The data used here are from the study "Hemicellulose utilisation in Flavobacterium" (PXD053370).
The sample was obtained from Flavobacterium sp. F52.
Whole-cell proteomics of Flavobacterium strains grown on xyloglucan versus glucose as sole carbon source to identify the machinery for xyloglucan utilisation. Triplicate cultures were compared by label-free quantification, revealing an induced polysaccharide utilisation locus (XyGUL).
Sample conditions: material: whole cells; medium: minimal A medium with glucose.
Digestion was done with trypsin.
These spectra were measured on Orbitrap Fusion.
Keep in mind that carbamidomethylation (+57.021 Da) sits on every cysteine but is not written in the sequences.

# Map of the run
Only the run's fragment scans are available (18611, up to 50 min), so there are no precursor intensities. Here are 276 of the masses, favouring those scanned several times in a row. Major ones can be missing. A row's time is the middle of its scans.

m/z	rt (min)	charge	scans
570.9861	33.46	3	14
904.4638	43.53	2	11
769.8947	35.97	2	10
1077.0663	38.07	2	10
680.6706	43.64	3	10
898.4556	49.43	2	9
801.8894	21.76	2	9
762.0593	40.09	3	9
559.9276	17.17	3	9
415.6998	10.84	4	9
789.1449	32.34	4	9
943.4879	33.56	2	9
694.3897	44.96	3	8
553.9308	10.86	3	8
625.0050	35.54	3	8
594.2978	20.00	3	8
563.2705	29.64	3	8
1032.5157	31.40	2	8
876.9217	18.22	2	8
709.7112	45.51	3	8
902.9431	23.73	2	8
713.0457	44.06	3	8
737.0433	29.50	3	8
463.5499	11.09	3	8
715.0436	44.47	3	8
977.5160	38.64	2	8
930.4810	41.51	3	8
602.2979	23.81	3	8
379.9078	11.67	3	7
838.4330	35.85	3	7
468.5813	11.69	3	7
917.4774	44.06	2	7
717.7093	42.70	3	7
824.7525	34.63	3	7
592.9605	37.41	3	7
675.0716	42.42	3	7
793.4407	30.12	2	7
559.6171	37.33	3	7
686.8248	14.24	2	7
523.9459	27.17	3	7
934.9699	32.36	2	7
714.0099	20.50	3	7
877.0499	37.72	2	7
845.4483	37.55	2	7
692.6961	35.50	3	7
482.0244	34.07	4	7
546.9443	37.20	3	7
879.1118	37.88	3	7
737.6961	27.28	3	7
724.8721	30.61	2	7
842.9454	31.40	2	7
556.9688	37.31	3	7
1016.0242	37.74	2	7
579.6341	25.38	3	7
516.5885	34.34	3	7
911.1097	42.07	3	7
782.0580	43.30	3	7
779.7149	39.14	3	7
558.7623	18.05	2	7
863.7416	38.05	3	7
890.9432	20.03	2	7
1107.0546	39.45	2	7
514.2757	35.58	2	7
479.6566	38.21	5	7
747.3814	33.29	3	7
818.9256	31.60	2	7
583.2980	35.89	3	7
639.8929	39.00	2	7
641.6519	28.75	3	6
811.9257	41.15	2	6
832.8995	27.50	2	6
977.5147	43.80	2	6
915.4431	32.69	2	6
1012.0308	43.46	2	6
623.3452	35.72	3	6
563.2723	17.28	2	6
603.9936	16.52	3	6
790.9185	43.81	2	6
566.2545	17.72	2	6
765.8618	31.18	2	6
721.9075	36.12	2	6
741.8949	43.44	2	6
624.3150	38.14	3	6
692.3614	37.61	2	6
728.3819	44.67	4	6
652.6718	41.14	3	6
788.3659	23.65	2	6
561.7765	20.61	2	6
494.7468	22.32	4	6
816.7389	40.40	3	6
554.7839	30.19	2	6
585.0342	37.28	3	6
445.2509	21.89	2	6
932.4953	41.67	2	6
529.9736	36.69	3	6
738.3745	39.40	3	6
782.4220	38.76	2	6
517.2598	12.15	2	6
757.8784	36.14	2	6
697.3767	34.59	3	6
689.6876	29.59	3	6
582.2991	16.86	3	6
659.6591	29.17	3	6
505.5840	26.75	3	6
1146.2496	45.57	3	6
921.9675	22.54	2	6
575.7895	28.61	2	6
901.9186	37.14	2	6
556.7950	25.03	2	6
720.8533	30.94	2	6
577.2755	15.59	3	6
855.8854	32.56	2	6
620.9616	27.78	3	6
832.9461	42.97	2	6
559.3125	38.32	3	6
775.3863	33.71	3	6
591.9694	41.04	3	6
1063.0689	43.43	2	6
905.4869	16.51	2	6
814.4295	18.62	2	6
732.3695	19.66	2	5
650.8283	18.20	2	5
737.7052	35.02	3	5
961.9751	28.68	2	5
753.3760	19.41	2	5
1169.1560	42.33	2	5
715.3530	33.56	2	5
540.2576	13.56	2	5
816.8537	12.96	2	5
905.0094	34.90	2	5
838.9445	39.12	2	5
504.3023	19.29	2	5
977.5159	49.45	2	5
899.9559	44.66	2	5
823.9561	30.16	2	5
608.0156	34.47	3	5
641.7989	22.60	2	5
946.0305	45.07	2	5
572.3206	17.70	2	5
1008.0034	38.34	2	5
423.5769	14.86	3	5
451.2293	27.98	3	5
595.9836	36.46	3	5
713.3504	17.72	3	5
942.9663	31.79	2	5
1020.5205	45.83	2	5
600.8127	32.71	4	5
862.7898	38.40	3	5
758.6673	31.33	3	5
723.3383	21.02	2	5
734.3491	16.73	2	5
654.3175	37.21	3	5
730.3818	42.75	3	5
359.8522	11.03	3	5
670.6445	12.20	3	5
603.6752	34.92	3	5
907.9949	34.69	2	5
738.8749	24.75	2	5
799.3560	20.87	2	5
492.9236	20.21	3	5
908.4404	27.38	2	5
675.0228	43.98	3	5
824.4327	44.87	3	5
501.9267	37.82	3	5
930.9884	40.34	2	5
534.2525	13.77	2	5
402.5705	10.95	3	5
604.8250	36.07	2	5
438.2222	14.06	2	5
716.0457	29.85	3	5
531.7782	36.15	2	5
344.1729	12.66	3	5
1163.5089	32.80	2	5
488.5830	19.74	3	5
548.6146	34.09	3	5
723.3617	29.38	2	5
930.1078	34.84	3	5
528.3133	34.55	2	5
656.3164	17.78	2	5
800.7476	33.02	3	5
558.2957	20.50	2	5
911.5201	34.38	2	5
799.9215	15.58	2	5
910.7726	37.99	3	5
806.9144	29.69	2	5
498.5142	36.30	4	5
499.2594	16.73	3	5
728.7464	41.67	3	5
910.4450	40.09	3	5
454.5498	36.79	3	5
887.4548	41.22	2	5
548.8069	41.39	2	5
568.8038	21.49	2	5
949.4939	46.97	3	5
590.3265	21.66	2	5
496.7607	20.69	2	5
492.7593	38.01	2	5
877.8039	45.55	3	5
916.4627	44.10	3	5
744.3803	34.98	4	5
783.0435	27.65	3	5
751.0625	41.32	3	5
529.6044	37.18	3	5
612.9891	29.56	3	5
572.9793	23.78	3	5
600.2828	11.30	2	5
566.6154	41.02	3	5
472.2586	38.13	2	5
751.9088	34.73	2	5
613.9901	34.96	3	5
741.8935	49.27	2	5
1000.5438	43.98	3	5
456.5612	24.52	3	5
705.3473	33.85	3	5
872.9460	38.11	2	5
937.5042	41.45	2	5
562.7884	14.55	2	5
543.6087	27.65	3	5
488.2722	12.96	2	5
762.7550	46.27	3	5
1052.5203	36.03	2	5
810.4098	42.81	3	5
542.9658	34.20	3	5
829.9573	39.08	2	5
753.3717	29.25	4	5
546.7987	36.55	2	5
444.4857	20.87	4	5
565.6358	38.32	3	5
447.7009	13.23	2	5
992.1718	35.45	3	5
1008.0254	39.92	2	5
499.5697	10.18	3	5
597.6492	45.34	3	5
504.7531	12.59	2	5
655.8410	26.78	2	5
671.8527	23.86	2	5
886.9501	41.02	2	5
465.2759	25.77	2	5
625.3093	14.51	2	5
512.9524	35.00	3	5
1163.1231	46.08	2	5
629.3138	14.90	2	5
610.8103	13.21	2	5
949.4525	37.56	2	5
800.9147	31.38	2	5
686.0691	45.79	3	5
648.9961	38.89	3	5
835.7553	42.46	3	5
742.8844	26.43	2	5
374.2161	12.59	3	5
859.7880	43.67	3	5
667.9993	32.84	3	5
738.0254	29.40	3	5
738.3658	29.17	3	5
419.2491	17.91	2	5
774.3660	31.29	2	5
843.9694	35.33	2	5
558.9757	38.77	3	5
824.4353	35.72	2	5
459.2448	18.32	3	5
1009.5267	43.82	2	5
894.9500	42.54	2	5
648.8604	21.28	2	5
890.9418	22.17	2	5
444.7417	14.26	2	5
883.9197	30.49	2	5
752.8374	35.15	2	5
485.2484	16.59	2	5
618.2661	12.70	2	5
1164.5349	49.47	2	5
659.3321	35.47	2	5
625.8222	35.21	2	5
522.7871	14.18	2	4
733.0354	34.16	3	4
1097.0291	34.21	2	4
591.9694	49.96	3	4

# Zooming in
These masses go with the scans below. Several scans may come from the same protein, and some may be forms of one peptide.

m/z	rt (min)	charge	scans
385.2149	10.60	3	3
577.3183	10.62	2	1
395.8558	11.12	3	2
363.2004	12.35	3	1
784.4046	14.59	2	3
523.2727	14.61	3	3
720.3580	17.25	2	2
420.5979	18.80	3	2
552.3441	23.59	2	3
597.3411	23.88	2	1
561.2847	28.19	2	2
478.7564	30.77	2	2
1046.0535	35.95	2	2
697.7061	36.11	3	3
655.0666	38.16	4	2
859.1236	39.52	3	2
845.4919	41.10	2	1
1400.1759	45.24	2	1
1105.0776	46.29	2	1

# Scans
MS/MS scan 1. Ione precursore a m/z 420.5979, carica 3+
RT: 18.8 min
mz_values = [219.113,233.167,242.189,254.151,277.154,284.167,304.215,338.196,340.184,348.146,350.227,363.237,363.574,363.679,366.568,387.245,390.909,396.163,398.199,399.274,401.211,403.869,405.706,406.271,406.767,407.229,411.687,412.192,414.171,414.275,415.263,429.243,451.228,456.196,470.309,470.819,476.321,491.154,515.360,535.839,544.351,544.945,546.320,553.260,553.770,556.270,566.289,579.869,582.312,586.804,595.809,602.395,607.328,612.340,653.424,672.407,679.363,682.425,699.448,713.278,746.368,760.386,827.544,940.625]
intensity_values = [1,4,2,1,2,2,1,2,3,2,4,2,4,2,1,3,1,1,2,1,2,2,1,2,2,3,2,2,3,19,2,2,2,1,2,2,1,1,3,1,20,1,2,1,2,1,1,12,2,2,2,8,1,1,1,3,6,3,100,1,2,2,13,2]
Proposed peptide: TAFIKPSVIKR
Estimated confidence: confident
Fragment ions: internal AF at 219.113; y6++ at 350.227; y9+++ at 363.237; y3-NH3 at 399.274; y7++ at 414.275; y8++ at 470.819; y4 at 515.360; y9-NH3++ at 535.839; y9++ at 544.351; y10++ at 579.869; y5 at 602.395; y6-NH3 at 682.425; y6 at 699.448; y7 at 827.544; y8 at 940.625

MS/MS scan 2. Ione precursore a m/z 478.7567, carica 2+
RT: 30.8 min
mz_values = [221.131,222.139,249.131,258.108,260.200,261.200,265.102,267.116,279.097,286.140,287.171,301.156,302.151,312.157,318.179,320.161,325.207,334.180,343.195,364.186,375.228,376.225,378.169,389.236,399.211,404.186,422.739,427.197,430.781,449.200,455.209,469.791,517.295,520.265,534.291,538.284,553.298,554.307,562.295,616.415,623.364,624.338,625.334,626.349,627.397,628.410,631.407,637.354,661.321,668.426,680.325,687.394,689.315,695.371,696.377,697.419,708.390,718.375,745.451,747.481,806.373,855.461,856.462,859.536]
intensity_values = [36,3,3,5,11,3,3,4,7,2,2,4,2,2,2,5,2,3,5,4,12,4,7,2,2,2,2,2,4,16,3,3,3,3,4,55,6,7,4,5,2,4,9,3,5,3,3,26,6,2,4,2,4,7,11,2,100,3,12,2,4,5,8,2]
Proposed peptide: TFAVYDLK
Estimated confidence: confident
Fragment ions: a2 at 221.131; y2 at 260.200; internal YD at 279.097; b3-H2O at 302.151; internal FAV at 318.179; b3 at 320.161; y3 at 375.228; internal VYD at 378.169; internal AVYD at 449.200; y4 at 538.284; y5 at 637.354; y6 at 708.390; y7 at 855.461

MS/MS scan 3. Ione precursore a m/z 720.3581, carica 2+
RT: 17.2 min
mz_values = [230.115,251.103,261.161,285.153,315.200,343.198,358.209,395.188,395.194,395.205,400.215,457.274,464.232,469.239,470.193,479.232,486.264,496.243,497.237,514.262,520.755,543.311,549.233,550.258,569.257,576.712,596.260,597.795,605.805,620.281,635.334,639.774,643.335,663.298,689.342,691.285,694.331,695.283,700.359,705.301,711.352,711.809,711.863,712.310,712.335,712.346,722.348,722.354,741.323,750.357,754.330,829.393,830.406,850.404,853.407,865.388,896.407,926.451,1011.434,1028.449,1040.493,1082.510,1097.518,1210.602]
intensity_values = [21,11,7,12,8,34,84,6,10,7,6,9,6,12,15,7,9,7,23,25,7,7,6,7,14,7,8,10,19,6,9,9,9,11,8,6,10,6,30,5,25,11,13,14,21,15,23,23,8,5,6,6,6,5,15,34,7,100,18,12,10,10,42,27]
Proposed peptide: TQIGNPEGPDAPNK isolated at M+2
Estimated confidence: tentative
Fragment ions: b2 at 230.115; a3 at 315.200; b3 at 343.198; y3 at 358.209; b4 at 400.215; a5 at 486.264; b5-NH3 at 497.237; b5 at 514.262; b7-H2O at 722.348

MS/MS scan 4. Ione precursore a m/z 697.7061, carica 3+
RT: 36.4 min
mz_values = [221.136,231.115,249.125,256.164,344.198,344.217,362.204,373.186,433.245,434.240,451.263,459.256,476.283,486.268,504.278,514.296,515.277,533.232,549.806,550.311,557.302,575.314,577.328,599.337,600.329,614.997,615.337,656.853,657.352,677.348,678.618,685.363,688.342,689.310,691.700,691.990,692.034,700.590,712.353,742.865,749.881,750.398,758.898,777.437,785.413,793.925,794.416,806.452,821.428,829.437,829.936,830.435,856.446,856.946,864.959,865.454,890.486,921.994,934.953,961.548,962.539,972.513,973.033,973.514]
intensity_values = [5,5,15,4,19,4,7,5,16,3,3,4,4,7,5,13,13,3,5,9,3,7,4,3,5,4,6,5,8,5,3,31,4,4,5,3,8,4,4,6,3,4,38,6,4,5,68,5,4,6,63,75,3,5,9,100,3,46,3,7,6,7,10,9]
Proposed peptide: FTIAAAFGN[Deamidated]VHGVYKPGNVK
Estimated confidence: confident
Fragment ions: b2-H2O at 231.115; b2 at 249.125; internal IAA at 256.164; b3-H2O at 344.198; b3 at 362.204; b4 at 433.245; a5 at 476.283; b5-H2O at 486.268; b5 at 504.278; y5 at 514.296; y10++ at 549.806; b6-H2O at 557.302; b6 at 575.314; y11++ at 599.337; y18+++ at 614.997; y18+++ isotope at 615.337; y12++ at 656.853; y13++ at 685.363; prec-H2O+++ at 691.700; prec-NH3+++ at 692.034; y14++ at 758.898; y15++ at 794.416; y16-NH3++ at 821.428; y16++ at 829.936; y16++ isotope at 830.435; y17-NH3++ at 856.946; y17++ at 865.454; y18++ at 921.994; y9 at 961.548; y19++ at 972.513

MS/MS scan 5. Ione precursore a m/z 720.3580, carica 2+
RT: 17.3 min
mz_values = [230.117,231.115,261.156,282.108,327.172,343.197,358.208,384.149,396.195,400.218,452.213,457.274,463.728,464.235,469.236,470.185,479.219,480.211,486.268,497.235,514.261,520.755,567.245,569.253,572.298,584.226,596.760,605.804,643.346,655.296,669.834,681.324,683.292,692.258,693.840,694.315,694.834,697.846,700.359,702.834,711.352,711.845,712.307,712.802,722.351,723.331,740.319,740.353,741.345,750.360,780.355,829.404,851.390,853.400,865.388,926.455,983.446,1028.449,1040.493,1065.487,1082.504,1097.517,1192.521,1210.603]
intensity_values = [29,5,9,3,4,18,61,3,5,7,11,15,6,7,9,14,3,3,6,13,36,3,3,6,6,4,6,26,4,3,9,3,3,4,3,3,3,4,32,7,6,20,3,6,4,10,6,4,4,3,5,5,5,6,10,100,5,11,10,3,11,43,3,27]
Proposed peptide: TQIGNPEGPDAPNK isolated at M+2
Estimated confidence: confident
Fragment ions: y2 at 261.156; b3 at 343.197; y3 at 358.208; b4 at 400.218; a5 at 486.268; b5-NH3 at 497.235; b5 at 514.261; y7-NH3 at 681.324; b7-H2O at 722.351; b7-NH3 at 723.331; b7 at 740.353; b8-NH3 at 780.355

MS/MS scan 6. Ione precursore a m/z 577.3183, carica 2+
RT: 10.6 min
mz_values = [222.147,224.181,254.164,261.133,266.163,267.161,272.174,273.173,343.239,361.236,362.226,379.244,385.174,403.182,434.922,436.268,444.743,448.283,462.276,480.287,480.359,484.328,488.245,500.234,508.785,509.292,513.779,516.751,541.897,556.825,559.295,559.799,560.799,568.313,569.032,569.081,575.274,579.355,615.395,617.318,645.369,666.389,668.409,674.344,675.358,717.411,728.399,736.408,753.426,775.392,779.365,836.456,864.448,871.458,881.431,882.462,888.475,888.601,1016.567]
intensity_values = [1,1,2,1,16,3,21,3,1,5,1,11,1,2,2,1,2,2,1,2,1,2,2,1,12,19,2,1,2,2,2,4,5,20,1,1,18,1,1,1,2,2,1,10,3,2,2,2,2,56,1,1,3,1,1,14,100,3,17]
Proposed peptide: HKLTVSSEPR
Estimated confidence: confident
Fragment ions: b2 at 266.163; y2 at 272.174; b3-H2O at 361.236; b3 at 379.244; internal VSSE at 403.182; y8++ at 444.743; b4-H2O at 462.276; b4 at 480.287; y4 at 488.245; y9++ at 508.785; prec-H2O++ at 568.313; y5 at 575.274; b5 at 579.355; b6 at 666.389; y6 at 674.344; b7-NH3 at 736.408; b7 at 753.426; y7 at 775.392; b8-H2O at 864.448; y8-NH3 at 871.458; b8 at 882.462; y8 at 888.475; y9 at 1016.567

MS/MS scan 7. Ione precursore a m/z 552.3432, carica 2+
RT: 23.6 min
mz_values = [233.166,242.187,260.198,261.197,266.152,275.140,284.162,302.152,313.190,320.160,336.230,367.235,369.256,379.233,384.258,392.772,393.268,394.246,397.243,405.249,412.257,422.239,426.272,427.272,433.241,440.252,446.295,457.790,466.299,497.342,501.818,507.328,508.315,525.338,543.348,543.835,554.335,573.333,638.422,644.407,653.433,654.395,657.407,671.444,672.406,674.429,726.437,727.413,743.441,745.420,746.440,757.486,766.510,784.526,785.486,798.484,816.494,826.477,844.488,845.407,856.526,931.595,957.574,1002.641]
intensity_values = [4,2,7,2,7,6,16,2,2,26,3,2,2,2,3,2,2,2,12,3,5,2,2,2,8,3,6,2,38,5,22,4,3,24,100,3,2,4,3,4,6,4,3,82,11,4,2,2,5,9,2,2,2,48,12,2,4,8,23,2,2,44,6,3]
Compared with scan 1, the neutral mass is about 156.10 Da lighter. Shifted by that mass, divided by the ion's charge: scan 1's y5 to 446.295 (y4 here), y6 to 543.348 (y5 here), y7 to 671.444 (y6 here), y7++ to 336.230 (y6++ here), y8 to 784.526 (y7 here).
Proposed peptide: TAFIKPSVIK
Estimated confidence: confident
Fragment ions: y2-H2O at 242.187; y2 at 260.198; b3-H2O at 302.152; b3 at 320.160; y6++ at 336.230; y7-NH3++ at 384.258; y7++ at 392.772; internal PSVI at 397.243; a4 at 405.249; internal KPSV at 412.257; internal IKPS at 426.272; b4 at 433.241; y4 at 446.295; y8-NH3++ at 457.790; y8++ at 466.299; y9++ at 501.818; y5-H2O at 525.338; y5 at 543.348; prec-NH3++ at 543.835; y6-H2O at 653.433; y6 at 671.444; b7-H2O at 727.413; b7 at 745.420; y7-H2O at 766.510; y7 at 784.526; a8 at 816.494; b8-H2O at 826.477; b8 at 844.488; y8 at 931.595; b9 at 957.574; y9 at 1002.641

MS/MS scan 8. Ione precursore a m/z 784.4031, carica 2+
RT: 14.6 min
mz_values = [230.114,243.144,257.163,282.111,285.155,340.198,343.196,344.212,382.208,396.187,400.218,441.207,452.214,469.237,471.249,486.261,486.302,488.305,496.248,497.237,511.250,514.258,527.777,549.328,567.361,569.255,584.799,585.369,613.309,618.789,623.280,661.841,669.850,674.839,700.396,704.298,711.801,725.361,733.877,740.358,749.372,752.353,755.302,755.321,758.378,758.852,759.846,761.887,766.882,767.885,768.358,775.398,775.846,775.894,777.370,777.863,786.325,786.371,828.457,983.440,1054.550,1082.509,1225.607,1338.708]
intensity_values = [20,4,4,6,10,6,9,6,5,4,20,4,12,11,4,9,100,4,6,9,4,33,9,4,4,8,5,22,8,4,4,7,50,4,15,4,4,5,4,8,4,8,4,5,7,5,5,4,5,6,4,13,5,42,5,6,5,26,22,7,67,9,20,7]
Proposed peptide: TQIGNPEGPDAPNKK isolated at M+2
Estimated confidence: tentative
Fragment ions: b2 at 230.114; internal IGN at 285.155; internal PNK at 340.198; b3 at 343.196; b4-H2O at 382.208; b4 at 400.218; y9-H2O++ at 469.237; y4 at 486.302; b5-H2O at 496.248; b5-NH3 at 497.237; b5 at 514.258; b7 at 740.358

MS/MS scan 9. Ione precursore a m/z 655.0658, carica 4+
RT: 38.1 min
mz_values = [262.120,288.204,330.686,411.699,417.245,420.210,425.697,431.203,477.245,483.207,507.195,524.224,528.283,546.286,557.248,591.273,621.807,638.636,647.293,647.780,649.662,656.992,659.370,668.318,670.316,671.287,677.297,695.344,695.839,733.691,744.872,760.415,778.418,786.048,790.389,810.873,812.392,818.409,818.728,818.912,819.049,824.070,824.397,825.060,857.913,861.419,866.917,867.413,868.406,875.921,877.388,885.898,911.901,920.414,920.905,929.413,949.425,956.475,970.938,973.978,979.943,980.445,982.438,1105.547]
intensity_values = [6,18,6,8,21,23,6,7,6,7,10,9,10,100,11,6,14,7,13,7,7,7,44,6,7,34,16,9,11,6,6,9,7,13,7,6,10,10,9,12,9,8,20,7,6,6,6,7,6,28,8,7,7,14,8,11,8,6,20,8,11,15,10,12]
Proposed peptide: FNTGHNPVDFVFHGGSGSTLEEIR
Estimated confidence: confident
Fragment ions: b2 at 262.120; y2 at 288.204; y3 at 417.245; b8-NH3++ at 425.697; b9-NH3++ at 483.207; y4-H2O at 528.283; y4 at 546.286; b5 at 557.248; y12++ at 621.807; y18+++ at 649.662; y5 at 659.370; b6 at 671.287; y13++ at 695.344; y13++ isotope at 695.839; y14++ at 744.872; y6 at 760.415; y22+++ at 786.048; y15++ at 818.409; y15++ isotope at 818.912; y23+++ at 824.070; y16-H2O++ at 866.917; b8 at 867.413; y16++ at 875.921; b17-NH3++ at 877.388; b17++ at 885.898; b18-H2O++ at 920.414; b18-NH3++ at 920.905; b18++ at 929.413; b19-H2O++ at 970.938; y18++ at 973.978; b19++ at 979.943; b19++ isotope at 980.445; b9 at 982.438; y11 at 1105.547

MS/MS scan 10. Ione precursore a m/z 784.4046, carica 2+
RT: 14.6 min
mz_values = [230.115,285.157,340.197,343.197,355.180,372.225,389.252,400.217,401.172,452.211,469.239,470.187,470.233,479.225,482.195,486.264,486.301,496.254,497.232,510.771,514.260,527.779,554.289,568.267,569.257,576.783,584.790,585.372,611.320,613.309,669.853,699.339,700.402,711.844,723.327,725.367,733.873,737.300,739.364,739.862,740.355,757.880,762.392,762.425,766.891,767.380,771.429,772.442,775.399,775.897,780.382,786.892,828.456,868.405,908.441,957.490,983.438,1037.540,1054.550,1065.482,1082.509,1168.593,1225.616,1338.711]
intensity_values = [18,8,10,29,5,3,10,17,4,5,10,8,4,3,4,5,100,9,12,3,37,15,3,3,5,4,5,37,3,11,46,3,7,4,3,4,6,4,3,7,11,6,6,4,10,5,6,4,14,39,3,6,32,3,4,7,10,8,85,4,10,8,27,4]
Proposed peptide: TQIGNPEGPDAPNKK isolated at M+2
Estimated confidence: confident
Fragment ions: b2 at 230.115; internal IGN at 285.157; internal PNK at 340.197; b3 at 343.197; y3-NH3 at 372.225; y3 at 389.252; b4 at 400.217; y9-H2O++ at 469.239; a5 at 486.264; y4 at 486.301; b5-H2O at 496.254; b5-NH3 at 497.232; b5 at 514.260; b6 at 611.320; b7-NH3 at 723.327; b7 at 740.355

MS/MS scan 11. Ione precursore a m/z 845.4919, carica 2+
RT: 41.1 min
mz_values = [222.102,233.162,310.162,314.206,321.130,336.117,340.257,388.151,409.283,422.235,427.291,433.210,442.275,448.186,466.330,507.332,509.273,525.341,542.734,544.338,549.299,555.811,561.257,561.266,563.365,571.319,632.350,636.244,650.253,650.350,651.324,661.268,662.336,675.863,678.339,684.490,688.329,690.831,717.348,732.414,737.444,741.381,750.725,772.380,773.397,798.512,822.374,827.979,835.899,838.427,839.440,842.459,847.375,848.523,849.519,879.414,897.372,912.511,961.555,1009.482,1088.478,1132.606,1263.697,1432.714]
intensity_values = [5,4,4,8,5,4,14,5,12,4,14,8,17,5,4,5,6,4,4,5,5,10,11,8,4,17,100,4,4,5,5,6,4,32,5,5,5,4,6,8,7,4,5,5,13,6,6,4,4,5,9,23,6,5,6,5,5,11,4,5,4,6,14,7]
Proposed peptide: ILLSPGPGIPDEAGLLK
Estimated confidence: fairly confident
Fragment ions: internal LLS at 314.206; b3 at 340.257; b4-H2O at 409.283; b4 at 427.291; y13++ at 632.350; y14++ at 675.863; y15++ at 732.414; y8 at 842.459; b9 at 848.523; y13 at 1263.697

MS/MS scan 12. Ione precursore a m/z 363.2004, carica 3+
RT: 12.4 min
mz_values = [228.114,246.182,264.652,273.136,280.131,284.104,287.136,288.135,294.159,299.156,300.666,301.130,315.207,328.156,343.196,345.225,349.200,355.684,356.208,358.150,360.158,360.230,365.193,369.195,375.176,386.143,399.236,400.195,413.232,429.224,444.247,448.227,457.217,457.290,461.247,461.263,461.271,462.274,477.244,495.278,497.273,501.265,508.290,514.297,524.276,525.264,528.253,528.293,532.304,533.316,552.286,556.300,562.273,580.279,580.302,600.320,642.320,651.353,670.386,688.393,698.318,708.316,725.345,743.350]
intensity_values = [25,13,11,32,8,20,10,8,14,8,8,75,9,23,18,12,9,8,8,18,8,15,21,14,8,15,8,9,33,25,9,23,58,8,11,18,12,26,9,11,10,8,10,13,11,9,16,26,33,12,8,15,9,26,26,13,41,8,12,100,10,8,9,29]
Proposed peptide: VYHGVATNVK
Estimated confidence: confident
Fragment ions: y2 at 246.182; internal ATN at 287.136; y3-NH3 at 343.196; b7-H2O++ at 355.684; internal YHG at 358.150; y3 at 360.230; internal HGVA at 365.193; b3 at 400.195; y8++ at 413.232; a4 at 429.224; y4-NH3 at 444.247; b4 at 457.217; y4 at 461.271; y5-H2O at 514.297; y5 at 532.304; y7-H2O at 670.386; y7 at 688.393

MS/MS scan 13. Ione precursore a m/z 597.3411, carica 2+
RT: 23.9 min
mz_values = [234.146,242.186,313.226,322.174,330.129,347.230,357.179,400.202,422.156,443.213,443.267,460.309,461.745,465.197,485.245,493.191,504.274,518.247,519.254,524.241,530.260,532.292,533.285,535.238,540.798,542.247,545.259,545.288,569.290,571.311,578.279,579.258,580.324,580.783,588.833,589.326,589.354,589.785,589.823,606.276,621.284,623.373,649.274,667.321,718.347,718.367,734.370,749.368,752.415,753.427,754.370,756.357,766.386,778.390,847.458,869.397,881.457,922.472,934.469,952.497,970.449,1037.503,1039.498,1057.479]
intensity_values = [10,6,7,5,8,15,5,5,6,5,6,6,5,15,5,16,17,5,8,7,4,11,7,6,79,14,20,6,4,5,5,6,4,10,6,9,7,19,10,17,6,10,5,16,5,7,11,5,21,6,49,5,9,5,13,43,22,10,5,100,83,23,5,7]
Proposed peptide: LKAEEYLLSK
Estimated confidence: confident
Fragment ions: y2 at 234.146; b2 at 242.186; b3 at 313.226; internal AEE at 330.129; y3 at 347.230; internal EEY at 422.156; y4 at 460.309; internal AEEY at 493.191; y9-NH3++ at 532.292; internal EEYL at 535.238; y9++ at 540.798; b5 at 571.311; prec-NH3++ at 588.833; y5 at 623.373; b6 at 734.370; y6 at 752.415; b7 at 847.458; y7 at 881.457; y8 at 952.497

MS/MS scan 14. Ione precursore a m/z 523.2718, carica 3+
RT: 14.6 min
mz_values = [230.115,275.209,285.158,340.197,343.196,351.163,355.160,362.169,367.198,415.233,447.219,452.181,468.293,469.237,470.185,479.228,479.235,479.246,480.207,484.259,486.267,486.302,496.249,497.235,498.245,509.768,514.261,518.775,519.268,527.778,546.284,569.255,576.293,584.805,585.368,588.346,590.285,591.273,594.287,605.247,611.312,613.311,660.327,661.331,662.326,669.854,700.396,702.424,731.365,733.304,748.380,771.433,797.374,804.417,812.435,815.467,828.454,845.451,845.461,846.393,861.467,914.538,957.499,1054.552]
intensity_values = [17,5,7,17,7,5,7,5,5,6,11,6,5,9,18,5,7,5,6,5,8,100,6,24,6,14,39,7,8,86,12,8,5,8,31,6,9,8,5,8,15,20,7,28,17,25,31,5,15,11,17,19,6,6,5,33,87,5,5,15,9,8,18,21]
Proposed peptide: TQIGNPEGPDAPNKK isolated at M+2
Estimated confidence: confident
Fragment ions: b2 at 230.115; y2 at 275.209; internal PNK at 340.197; b3 at 343.196; y4-H2O at 468.293; y9-H2O++ at 469.237; a5 at 486.267; y4 at 486.302; b5-H2O at 496.249; b5-NH3 at 497.235; b5 at 514.261; b6-NH3 at 594.287; b6 at 611.312; y13-NH3++ at 660.327; b8 at 797.374

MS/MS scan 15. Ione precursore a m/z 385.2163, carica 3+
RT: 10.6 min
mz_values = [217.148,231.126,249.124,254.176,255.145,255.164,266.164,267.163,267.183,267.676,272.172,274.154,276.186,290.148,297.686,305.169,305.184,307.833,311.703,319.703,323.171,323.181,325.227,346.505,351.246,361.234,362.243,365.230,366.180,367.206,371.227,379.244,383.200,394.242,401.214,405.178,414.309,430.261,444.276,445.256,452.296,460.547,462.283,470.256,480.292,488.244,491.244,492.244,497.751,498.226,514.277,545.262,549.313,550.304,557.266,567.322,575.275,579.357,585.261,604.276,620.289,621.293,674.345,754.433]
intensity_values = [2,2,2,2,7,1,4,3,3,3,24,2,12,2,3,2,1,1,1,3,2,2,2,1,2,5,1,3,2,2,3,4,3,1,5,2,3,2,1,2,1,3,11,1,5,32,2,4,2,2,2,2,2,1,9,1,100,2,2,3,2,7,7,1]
Same neutral mass as scan 6, in a different charge state and at about the same time. Shared peaks include that scan's b2, b3, b4, b5, y2, y4, y5 and y6.
Proposed peptide: HKLTVSSEPR
Estimated confidence: confident
Fragment ions: y2-NH3 at 255.145; b2 at 266.164; y2 at 272.172; a3 at 351.246; b3-H2O at 361.234; b3 at 379.244; y3-H2O at 383.200; y3 at 401.214; a4 at 452.296; b4-H2O at 462.283; b4 at 480.292; y4 at 488.244; y5-H2O at 557.266; y5 at 575.275; b5 at 579.357; y6 at 674.345

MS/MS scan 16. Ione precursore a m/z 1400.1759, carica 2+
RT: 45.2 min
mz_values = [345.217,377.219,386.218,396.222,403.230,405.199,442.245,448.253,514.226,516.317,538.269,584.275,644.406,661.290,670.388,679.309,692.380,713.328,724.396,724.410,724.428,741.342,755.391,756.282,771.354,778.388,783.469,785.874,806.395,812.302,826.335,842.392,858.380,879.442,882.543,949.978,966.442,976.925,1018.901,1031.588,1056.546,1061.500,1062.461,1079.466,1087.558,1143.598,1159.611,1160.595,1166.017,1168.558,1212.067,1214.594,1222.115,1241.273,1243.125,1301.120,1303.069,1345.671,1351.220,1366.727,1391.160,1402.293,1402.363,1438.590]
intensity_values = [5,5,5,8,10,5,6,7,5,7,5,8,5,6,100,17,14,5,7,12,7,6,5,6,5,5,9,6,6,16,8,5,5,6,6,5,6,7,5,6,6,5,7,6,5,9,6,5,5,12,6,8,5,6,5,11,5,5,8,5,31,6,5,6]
Proposed peptide: none found
Some peaks fit a peptide that may have been co-isolated: EGEYFEGPAVVFEGEFEVIPGLQAGK, 2+, precursor 1399.67. Ions: y4 at 403.230; y5 at 516.317; y7 at 670.388; y8 at 783.469; y9 at 882.543; b10 at 1079.466

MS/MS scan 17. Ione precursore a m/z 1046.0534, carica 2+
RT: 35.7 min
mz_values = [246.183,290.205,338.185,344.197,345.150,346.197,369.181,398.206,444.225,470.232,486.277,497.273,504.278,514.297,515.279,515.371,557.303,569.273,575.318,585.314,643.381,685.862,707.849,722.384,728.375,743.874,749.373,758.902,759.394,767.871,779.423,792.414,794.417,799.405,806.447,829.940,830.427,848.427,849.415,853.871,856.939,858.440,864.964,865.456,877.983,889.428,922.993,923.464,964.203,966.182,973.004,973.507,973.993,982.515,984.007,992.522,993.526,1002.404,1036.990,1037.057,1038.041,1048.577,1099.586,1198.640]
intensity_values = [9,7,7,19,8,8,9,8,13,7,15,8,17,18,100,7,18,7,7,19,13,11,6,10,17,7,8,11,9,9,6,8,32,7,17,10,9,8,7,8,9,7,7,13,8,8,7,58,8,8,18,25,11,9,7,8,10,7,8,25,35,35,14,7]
The same neutral mass as scan 4, in a different charge state. A modification may sit on another residue here, which would move the fragments between the two sites. Shared peaks include that scan's b5, b6, y14++, y15++, y16++ and y17++.
Proposed peptide: FTIAAAFGNVHGVYKPGN[Deamidated]VK
Estimated confidence: fairly confident
Fragment ions: y2 at 246.183; b3-H2O at 344.197; internal KPGN[Deamidated] at 398.206; b5-H2O at 486.277; b5 at 504.278; y5 at 515.279; b6-H2O at 557.303; b6 at 575.318; y6 at 643.381; b7 at 722.384; y14++ at 758.902; b8 at 779.423; y15++ at 794.417; y7 at 806.447; y16++ at 829.940; b17-H2O++ at 856.939; y17++ at 865.456; b18++ at 923.464; b19++ at 973.004; b19++ isotope at 973.507; b10 at 992.522; b10 isotope at 993.526; prec-H2O++ at 1037.057; y10 at 1099.586; y11 at 1198.640

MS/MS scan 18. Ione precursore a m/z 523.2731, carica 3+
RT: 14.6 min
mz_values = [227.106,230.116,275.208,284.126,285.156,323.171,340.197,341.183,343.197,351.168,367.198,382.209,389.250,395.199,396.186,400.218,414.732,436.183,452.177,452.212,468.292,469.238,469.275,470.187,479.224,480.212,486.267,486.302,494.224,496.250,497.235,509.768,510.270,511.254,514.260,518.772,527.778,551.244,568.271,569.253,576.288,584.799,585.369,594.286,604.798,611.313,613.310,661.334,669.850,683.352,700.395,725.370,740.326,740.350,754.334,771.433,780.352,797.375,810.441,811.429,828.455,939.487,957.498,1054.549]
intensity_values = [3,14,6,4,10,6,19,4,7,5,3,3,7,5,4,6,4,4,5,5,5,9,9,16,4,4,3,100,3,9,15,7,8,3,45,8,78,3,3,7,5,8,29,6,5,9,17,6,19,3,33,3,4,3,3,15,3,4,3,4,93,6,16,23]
Proposed peptide: TQIGNPEGPDAPNKK isolated at M+2
Estimated confidence: confident
Fragment ions: b2 at 230.116; y2 at 275.208; internal PEG at 284.126; internal IGN at 285.156; internal PNK at 340.197; b3 at 343.197; b4-H2O at 382.209; y3 at 389.250; b4 at 400.218; y4-H2O at 468.292; y9-H2O++ at 469.238; y4-NH3 at 469.275; a5 at 486.267; y4 at 486.302; b5-H2O at 496.250; b5-NH3 at 497.235; b5 at 514.260; b6-NH3 at 594.286; b6 at 611.313; b7 at 740.350; b8-NH3 at 780.352; b8 at 797.375

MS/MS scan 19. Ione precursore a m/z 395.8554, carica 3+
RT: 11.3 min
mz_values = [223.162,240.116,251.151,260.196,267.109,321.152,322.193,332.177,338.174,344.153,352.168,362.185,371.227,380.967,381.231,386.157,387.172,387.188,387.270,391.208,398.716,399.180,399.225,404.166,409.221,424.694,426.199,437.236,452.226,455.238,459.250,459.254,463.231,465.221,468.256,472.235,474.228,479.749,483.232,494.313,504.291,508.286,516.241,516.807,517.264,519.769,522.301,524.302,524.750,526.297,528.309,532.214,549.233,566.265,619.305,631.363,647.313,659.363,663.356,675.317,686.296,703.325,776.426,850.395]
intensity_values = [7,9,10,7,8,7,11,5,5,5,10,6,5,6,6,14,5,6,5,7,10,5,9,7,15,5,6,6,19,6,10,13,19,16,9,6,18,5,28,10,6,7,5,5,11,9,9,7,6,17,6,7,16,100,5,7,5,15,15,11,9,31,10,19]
Proposed peptide: HTPFHNNYR
Estimated confidence: fairly confident
Fragment ions: y2-NH3 at 321.152; y5++ at 352.168; internal FHN at 399.180; b7++ at 424.694; y3 at 452.226; a4 at 455.238; b4-H2O at 465.221; y7++ at 474.228; b4 at 483.232; y8-NH3++ at 516.241; y8++ at 524.750; y4-NH3 at 549.233; y4 at 566.265; y5-NH3 at 686.296; y5 at 703.325; y6 at 850.395

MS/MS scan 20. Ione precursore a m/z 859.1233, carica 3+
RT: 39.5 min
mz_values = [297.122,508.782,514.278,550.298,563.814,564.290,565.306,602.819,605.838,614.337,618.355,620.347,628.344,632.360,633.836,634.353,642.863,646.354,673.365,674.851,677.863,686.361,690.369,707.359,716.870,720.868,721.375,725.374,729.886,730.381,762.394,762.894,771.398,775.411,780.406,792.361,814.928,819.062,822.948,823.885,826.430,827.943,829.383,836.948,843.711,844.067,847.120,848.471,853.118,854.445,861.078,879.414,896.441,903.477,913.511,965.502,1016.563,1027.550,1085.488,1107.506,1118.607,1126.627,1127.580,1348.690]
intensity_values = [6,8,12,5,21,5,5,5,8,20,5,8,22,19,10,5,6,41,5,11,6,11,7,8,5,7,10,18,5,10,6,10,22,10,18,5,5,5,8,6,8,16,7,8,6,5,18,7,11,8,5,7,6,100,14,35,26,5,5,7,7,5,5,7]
Proposed peptide: EKGFALPAVNVTGSSTIN[Deamidated]GVLETAAK
Estimated confidence: fairly confident
Fragment ions: y10++ at 508.782; b10++ at 514.278; y11-H2O++ at 550.298; b11++ at 563.814; y12++ at 602.819; b12++ at 614.337; a6 at 618.355; b6-H2O at 628.344; y6 at 632.360; b13-H2O++ at 633.836; b6 at 646.354; y14++ at 674.851; b14-NH3++ at 677.863; b14++ at 686.361; y15-NH3++ at 716.870; b15-H2O++ at 720.868; b15-NH3++ at 721.375; y15++ at 725.374; b15++ at 729.886; b16-H2O++ at 771.398; b16++ at 780.406; b17-H2O++ at 827.943; b17++ at 836.948; prec-H2O+++ at 853.118; y9 at 903.477; b9 at 913.511; y20++ at 965.502; y10 at 1016.563; b10 at 1027.550; b11 at 1126.627; y14 at 1348.690

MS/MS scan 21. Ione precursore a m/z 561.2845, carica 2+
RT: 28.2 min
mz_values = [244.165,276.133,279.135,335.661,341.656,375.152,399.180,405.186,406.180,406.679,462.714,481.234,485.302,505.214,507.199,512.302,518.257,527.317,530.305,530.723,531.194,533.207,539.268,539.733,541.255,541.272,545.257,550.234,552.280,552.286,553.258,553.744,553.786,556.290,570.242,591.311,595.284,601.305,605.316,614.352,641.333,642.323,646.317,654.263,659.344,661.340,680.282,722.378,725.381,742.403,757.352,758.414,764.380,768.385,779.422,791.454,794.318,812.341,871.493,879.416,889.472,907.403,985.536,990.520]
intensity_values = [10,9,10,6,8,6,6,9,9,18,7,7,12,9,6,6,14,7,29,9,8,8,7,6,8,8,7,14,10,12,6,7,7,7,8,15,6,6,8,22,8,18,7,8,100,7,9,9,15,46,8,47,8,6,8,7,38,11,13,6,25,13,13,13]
Proposed peptide: MTFQELQPK
Estimated confidence: confident
Fragment ions: y2 at 244.165; y4 at 485.302; prec-H2O++ at 552.280; y5 at 614.352; y6-NH3 at 725.381; y6 at 742.403; y7 at 889.472; y8 at 990.520

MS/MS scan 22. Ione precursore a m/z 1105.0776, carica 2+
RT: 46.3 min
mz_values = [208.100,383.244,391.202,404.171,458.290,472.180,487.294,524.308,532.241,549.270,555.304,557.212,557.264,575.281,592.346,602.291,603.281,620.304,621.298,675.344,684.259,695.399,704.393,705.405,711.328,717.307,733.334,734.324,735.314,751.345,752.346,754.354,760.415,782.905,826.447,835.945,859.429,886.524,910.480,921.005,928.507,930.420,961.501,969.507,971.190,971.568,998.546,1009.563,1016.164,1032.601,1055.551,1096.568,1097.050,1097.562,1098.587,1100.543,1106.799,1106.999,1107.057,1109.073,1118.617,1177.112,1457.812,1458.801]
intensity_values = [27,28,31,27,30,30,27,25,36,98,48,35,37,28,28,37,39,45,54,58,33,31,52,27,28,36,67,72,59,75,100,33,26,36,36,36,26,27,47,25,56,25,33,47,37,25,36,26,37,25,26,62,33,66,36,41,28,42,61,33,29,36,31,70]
Proposed peptide: not identified

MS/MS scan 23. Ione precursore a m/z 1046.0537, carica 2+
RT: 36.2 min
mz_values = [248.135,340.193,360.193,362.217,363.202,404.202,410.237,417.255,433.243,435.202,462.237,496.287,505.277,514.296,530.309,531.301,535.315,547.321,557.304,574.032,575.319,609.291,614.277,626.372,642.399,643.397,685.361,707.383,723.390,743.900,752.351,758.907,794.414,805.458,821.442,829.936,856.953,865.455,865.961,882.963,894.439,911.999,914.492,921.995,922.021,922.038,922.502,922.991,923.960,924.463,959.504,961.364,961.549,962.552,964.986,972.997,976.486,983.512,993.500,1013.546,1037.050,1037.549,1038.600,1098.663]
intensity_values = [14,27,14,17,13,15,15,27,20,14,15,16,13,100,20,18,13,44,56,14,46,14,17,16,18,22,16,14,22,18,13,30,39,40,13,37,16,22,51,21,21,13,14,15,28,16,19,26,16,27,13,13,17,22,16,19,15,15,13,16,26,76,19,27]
Same precursor as scan 17 and at about the same time. A modification may sit on another residue here, which would move the fragments between the two sites. Recurring here: that scan's b6, b19++, y14++, y15++, y16++ and y17++.
Proposed peptide: FTIAAAFGN[Deamidated]VHGVYKPGNVK
Estimated confidence: fairly confident
Fragment ions: b4 at 433.243; y5 at 514.296; a6 at 547.321; b6-H2O at 557.304; b6 at 575.319; y6 at 642.399; y13++ at 685.361; y14++ at 758.907; y15++ at 794.414; y7 at 805.458; y16++ at 829.936; y17-NH3++ at 856.953; y17++ at 865.455; b9 at 894.439; y18++ at 921.995; y18++ isotope at 922.502; y9 at 961.549; b19++ at 972.997; b10-NH3 at 976.486; b10 at 993.500; prec-H2O++ at 1037.050; prec-NH3++ at 1037.549

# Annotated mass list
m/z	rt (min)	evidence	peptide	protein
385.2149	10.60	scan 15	HKLTVSSEPR	rpmH
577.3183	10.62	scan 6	HKLTVSSEPR	rpmH
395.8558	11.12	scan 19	HTPFHNNYR	tuf
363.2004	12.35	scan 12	VYHGVATNVK	pabA
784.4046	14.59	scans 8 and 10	TQIGNPEGPDAPNKK isolated at M+2	fbaA
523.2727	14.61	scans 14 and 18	TQIGNPEGPDAPNKK isolated at M+2	fbaA
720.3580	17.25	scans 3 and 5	TQIGNPEGPDAPNK isolated at M+2	fbaA
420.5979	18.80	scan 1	TAFIKPSVIKR	rpsU
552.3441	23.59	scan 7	TAFIKPSVIK	rpsU
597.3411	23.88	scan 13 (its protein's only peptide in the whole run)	LKAEEYLLSK	NAD-dependent epimerase/dehydratase family protein (A0AAI8CJ29) (rests on one peptide)
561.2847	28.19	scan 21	MTFQELQPK	-
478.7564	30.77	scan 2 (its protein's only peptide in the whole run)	TFAVYDLK	Bifunctional aldehyde dehydrogenase/enoyl-CoA hydratase (A0A444W247) (rests on one peptide)
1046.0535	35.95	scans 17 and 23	FTIAAAFGNVHGVYKPGN[Deamidated]VK	fbaA
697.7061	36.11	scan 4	FTIAAAFGN[Deamidated]VHGVYKPGNVK	fbaA
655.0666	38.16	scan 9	FNTGHNPVDFVFHGGSGSTLEEIR	fbaA
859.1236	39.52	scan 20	EKGFALPAVNVTGSSTIN[Deamidated]GVLETAAK	fbaA
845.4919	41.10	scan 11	ILLSPGPGIPDEAGLLK	pabA
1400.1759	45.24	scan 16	unknown	-
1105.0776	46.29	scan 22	unknown	-

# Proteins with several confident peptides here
- Scans 1 and 7: 2 peptides of Small ribosomal subunit protein bS21 (rpsU, A0A444W0Y1, Flavobacterium anhuiense). These scans cover residues 36-46 of its 64 residues.
- Scans 4, 5, 9, 10, 14, 17, 18, 20 and 23: 5 peptides of Fructose-bisphosphate aldolase (fbaA, A0A1G5AYS1, Flavobacterium anhuiense). These scans cover residues 24-49, 213-232, 249-272 and 309-323 of its 355 residues. Scans 3 and 8 may belong here too.
- Scans 11 and 12: 2 peptides of Aminodeoxychorismate/anthranilate synthase component 2 (pabA, A0AAC9GIQ9, Flavobacterium anhuiense). These scans cover residues 47-63 and 99-108 of its 188 residues.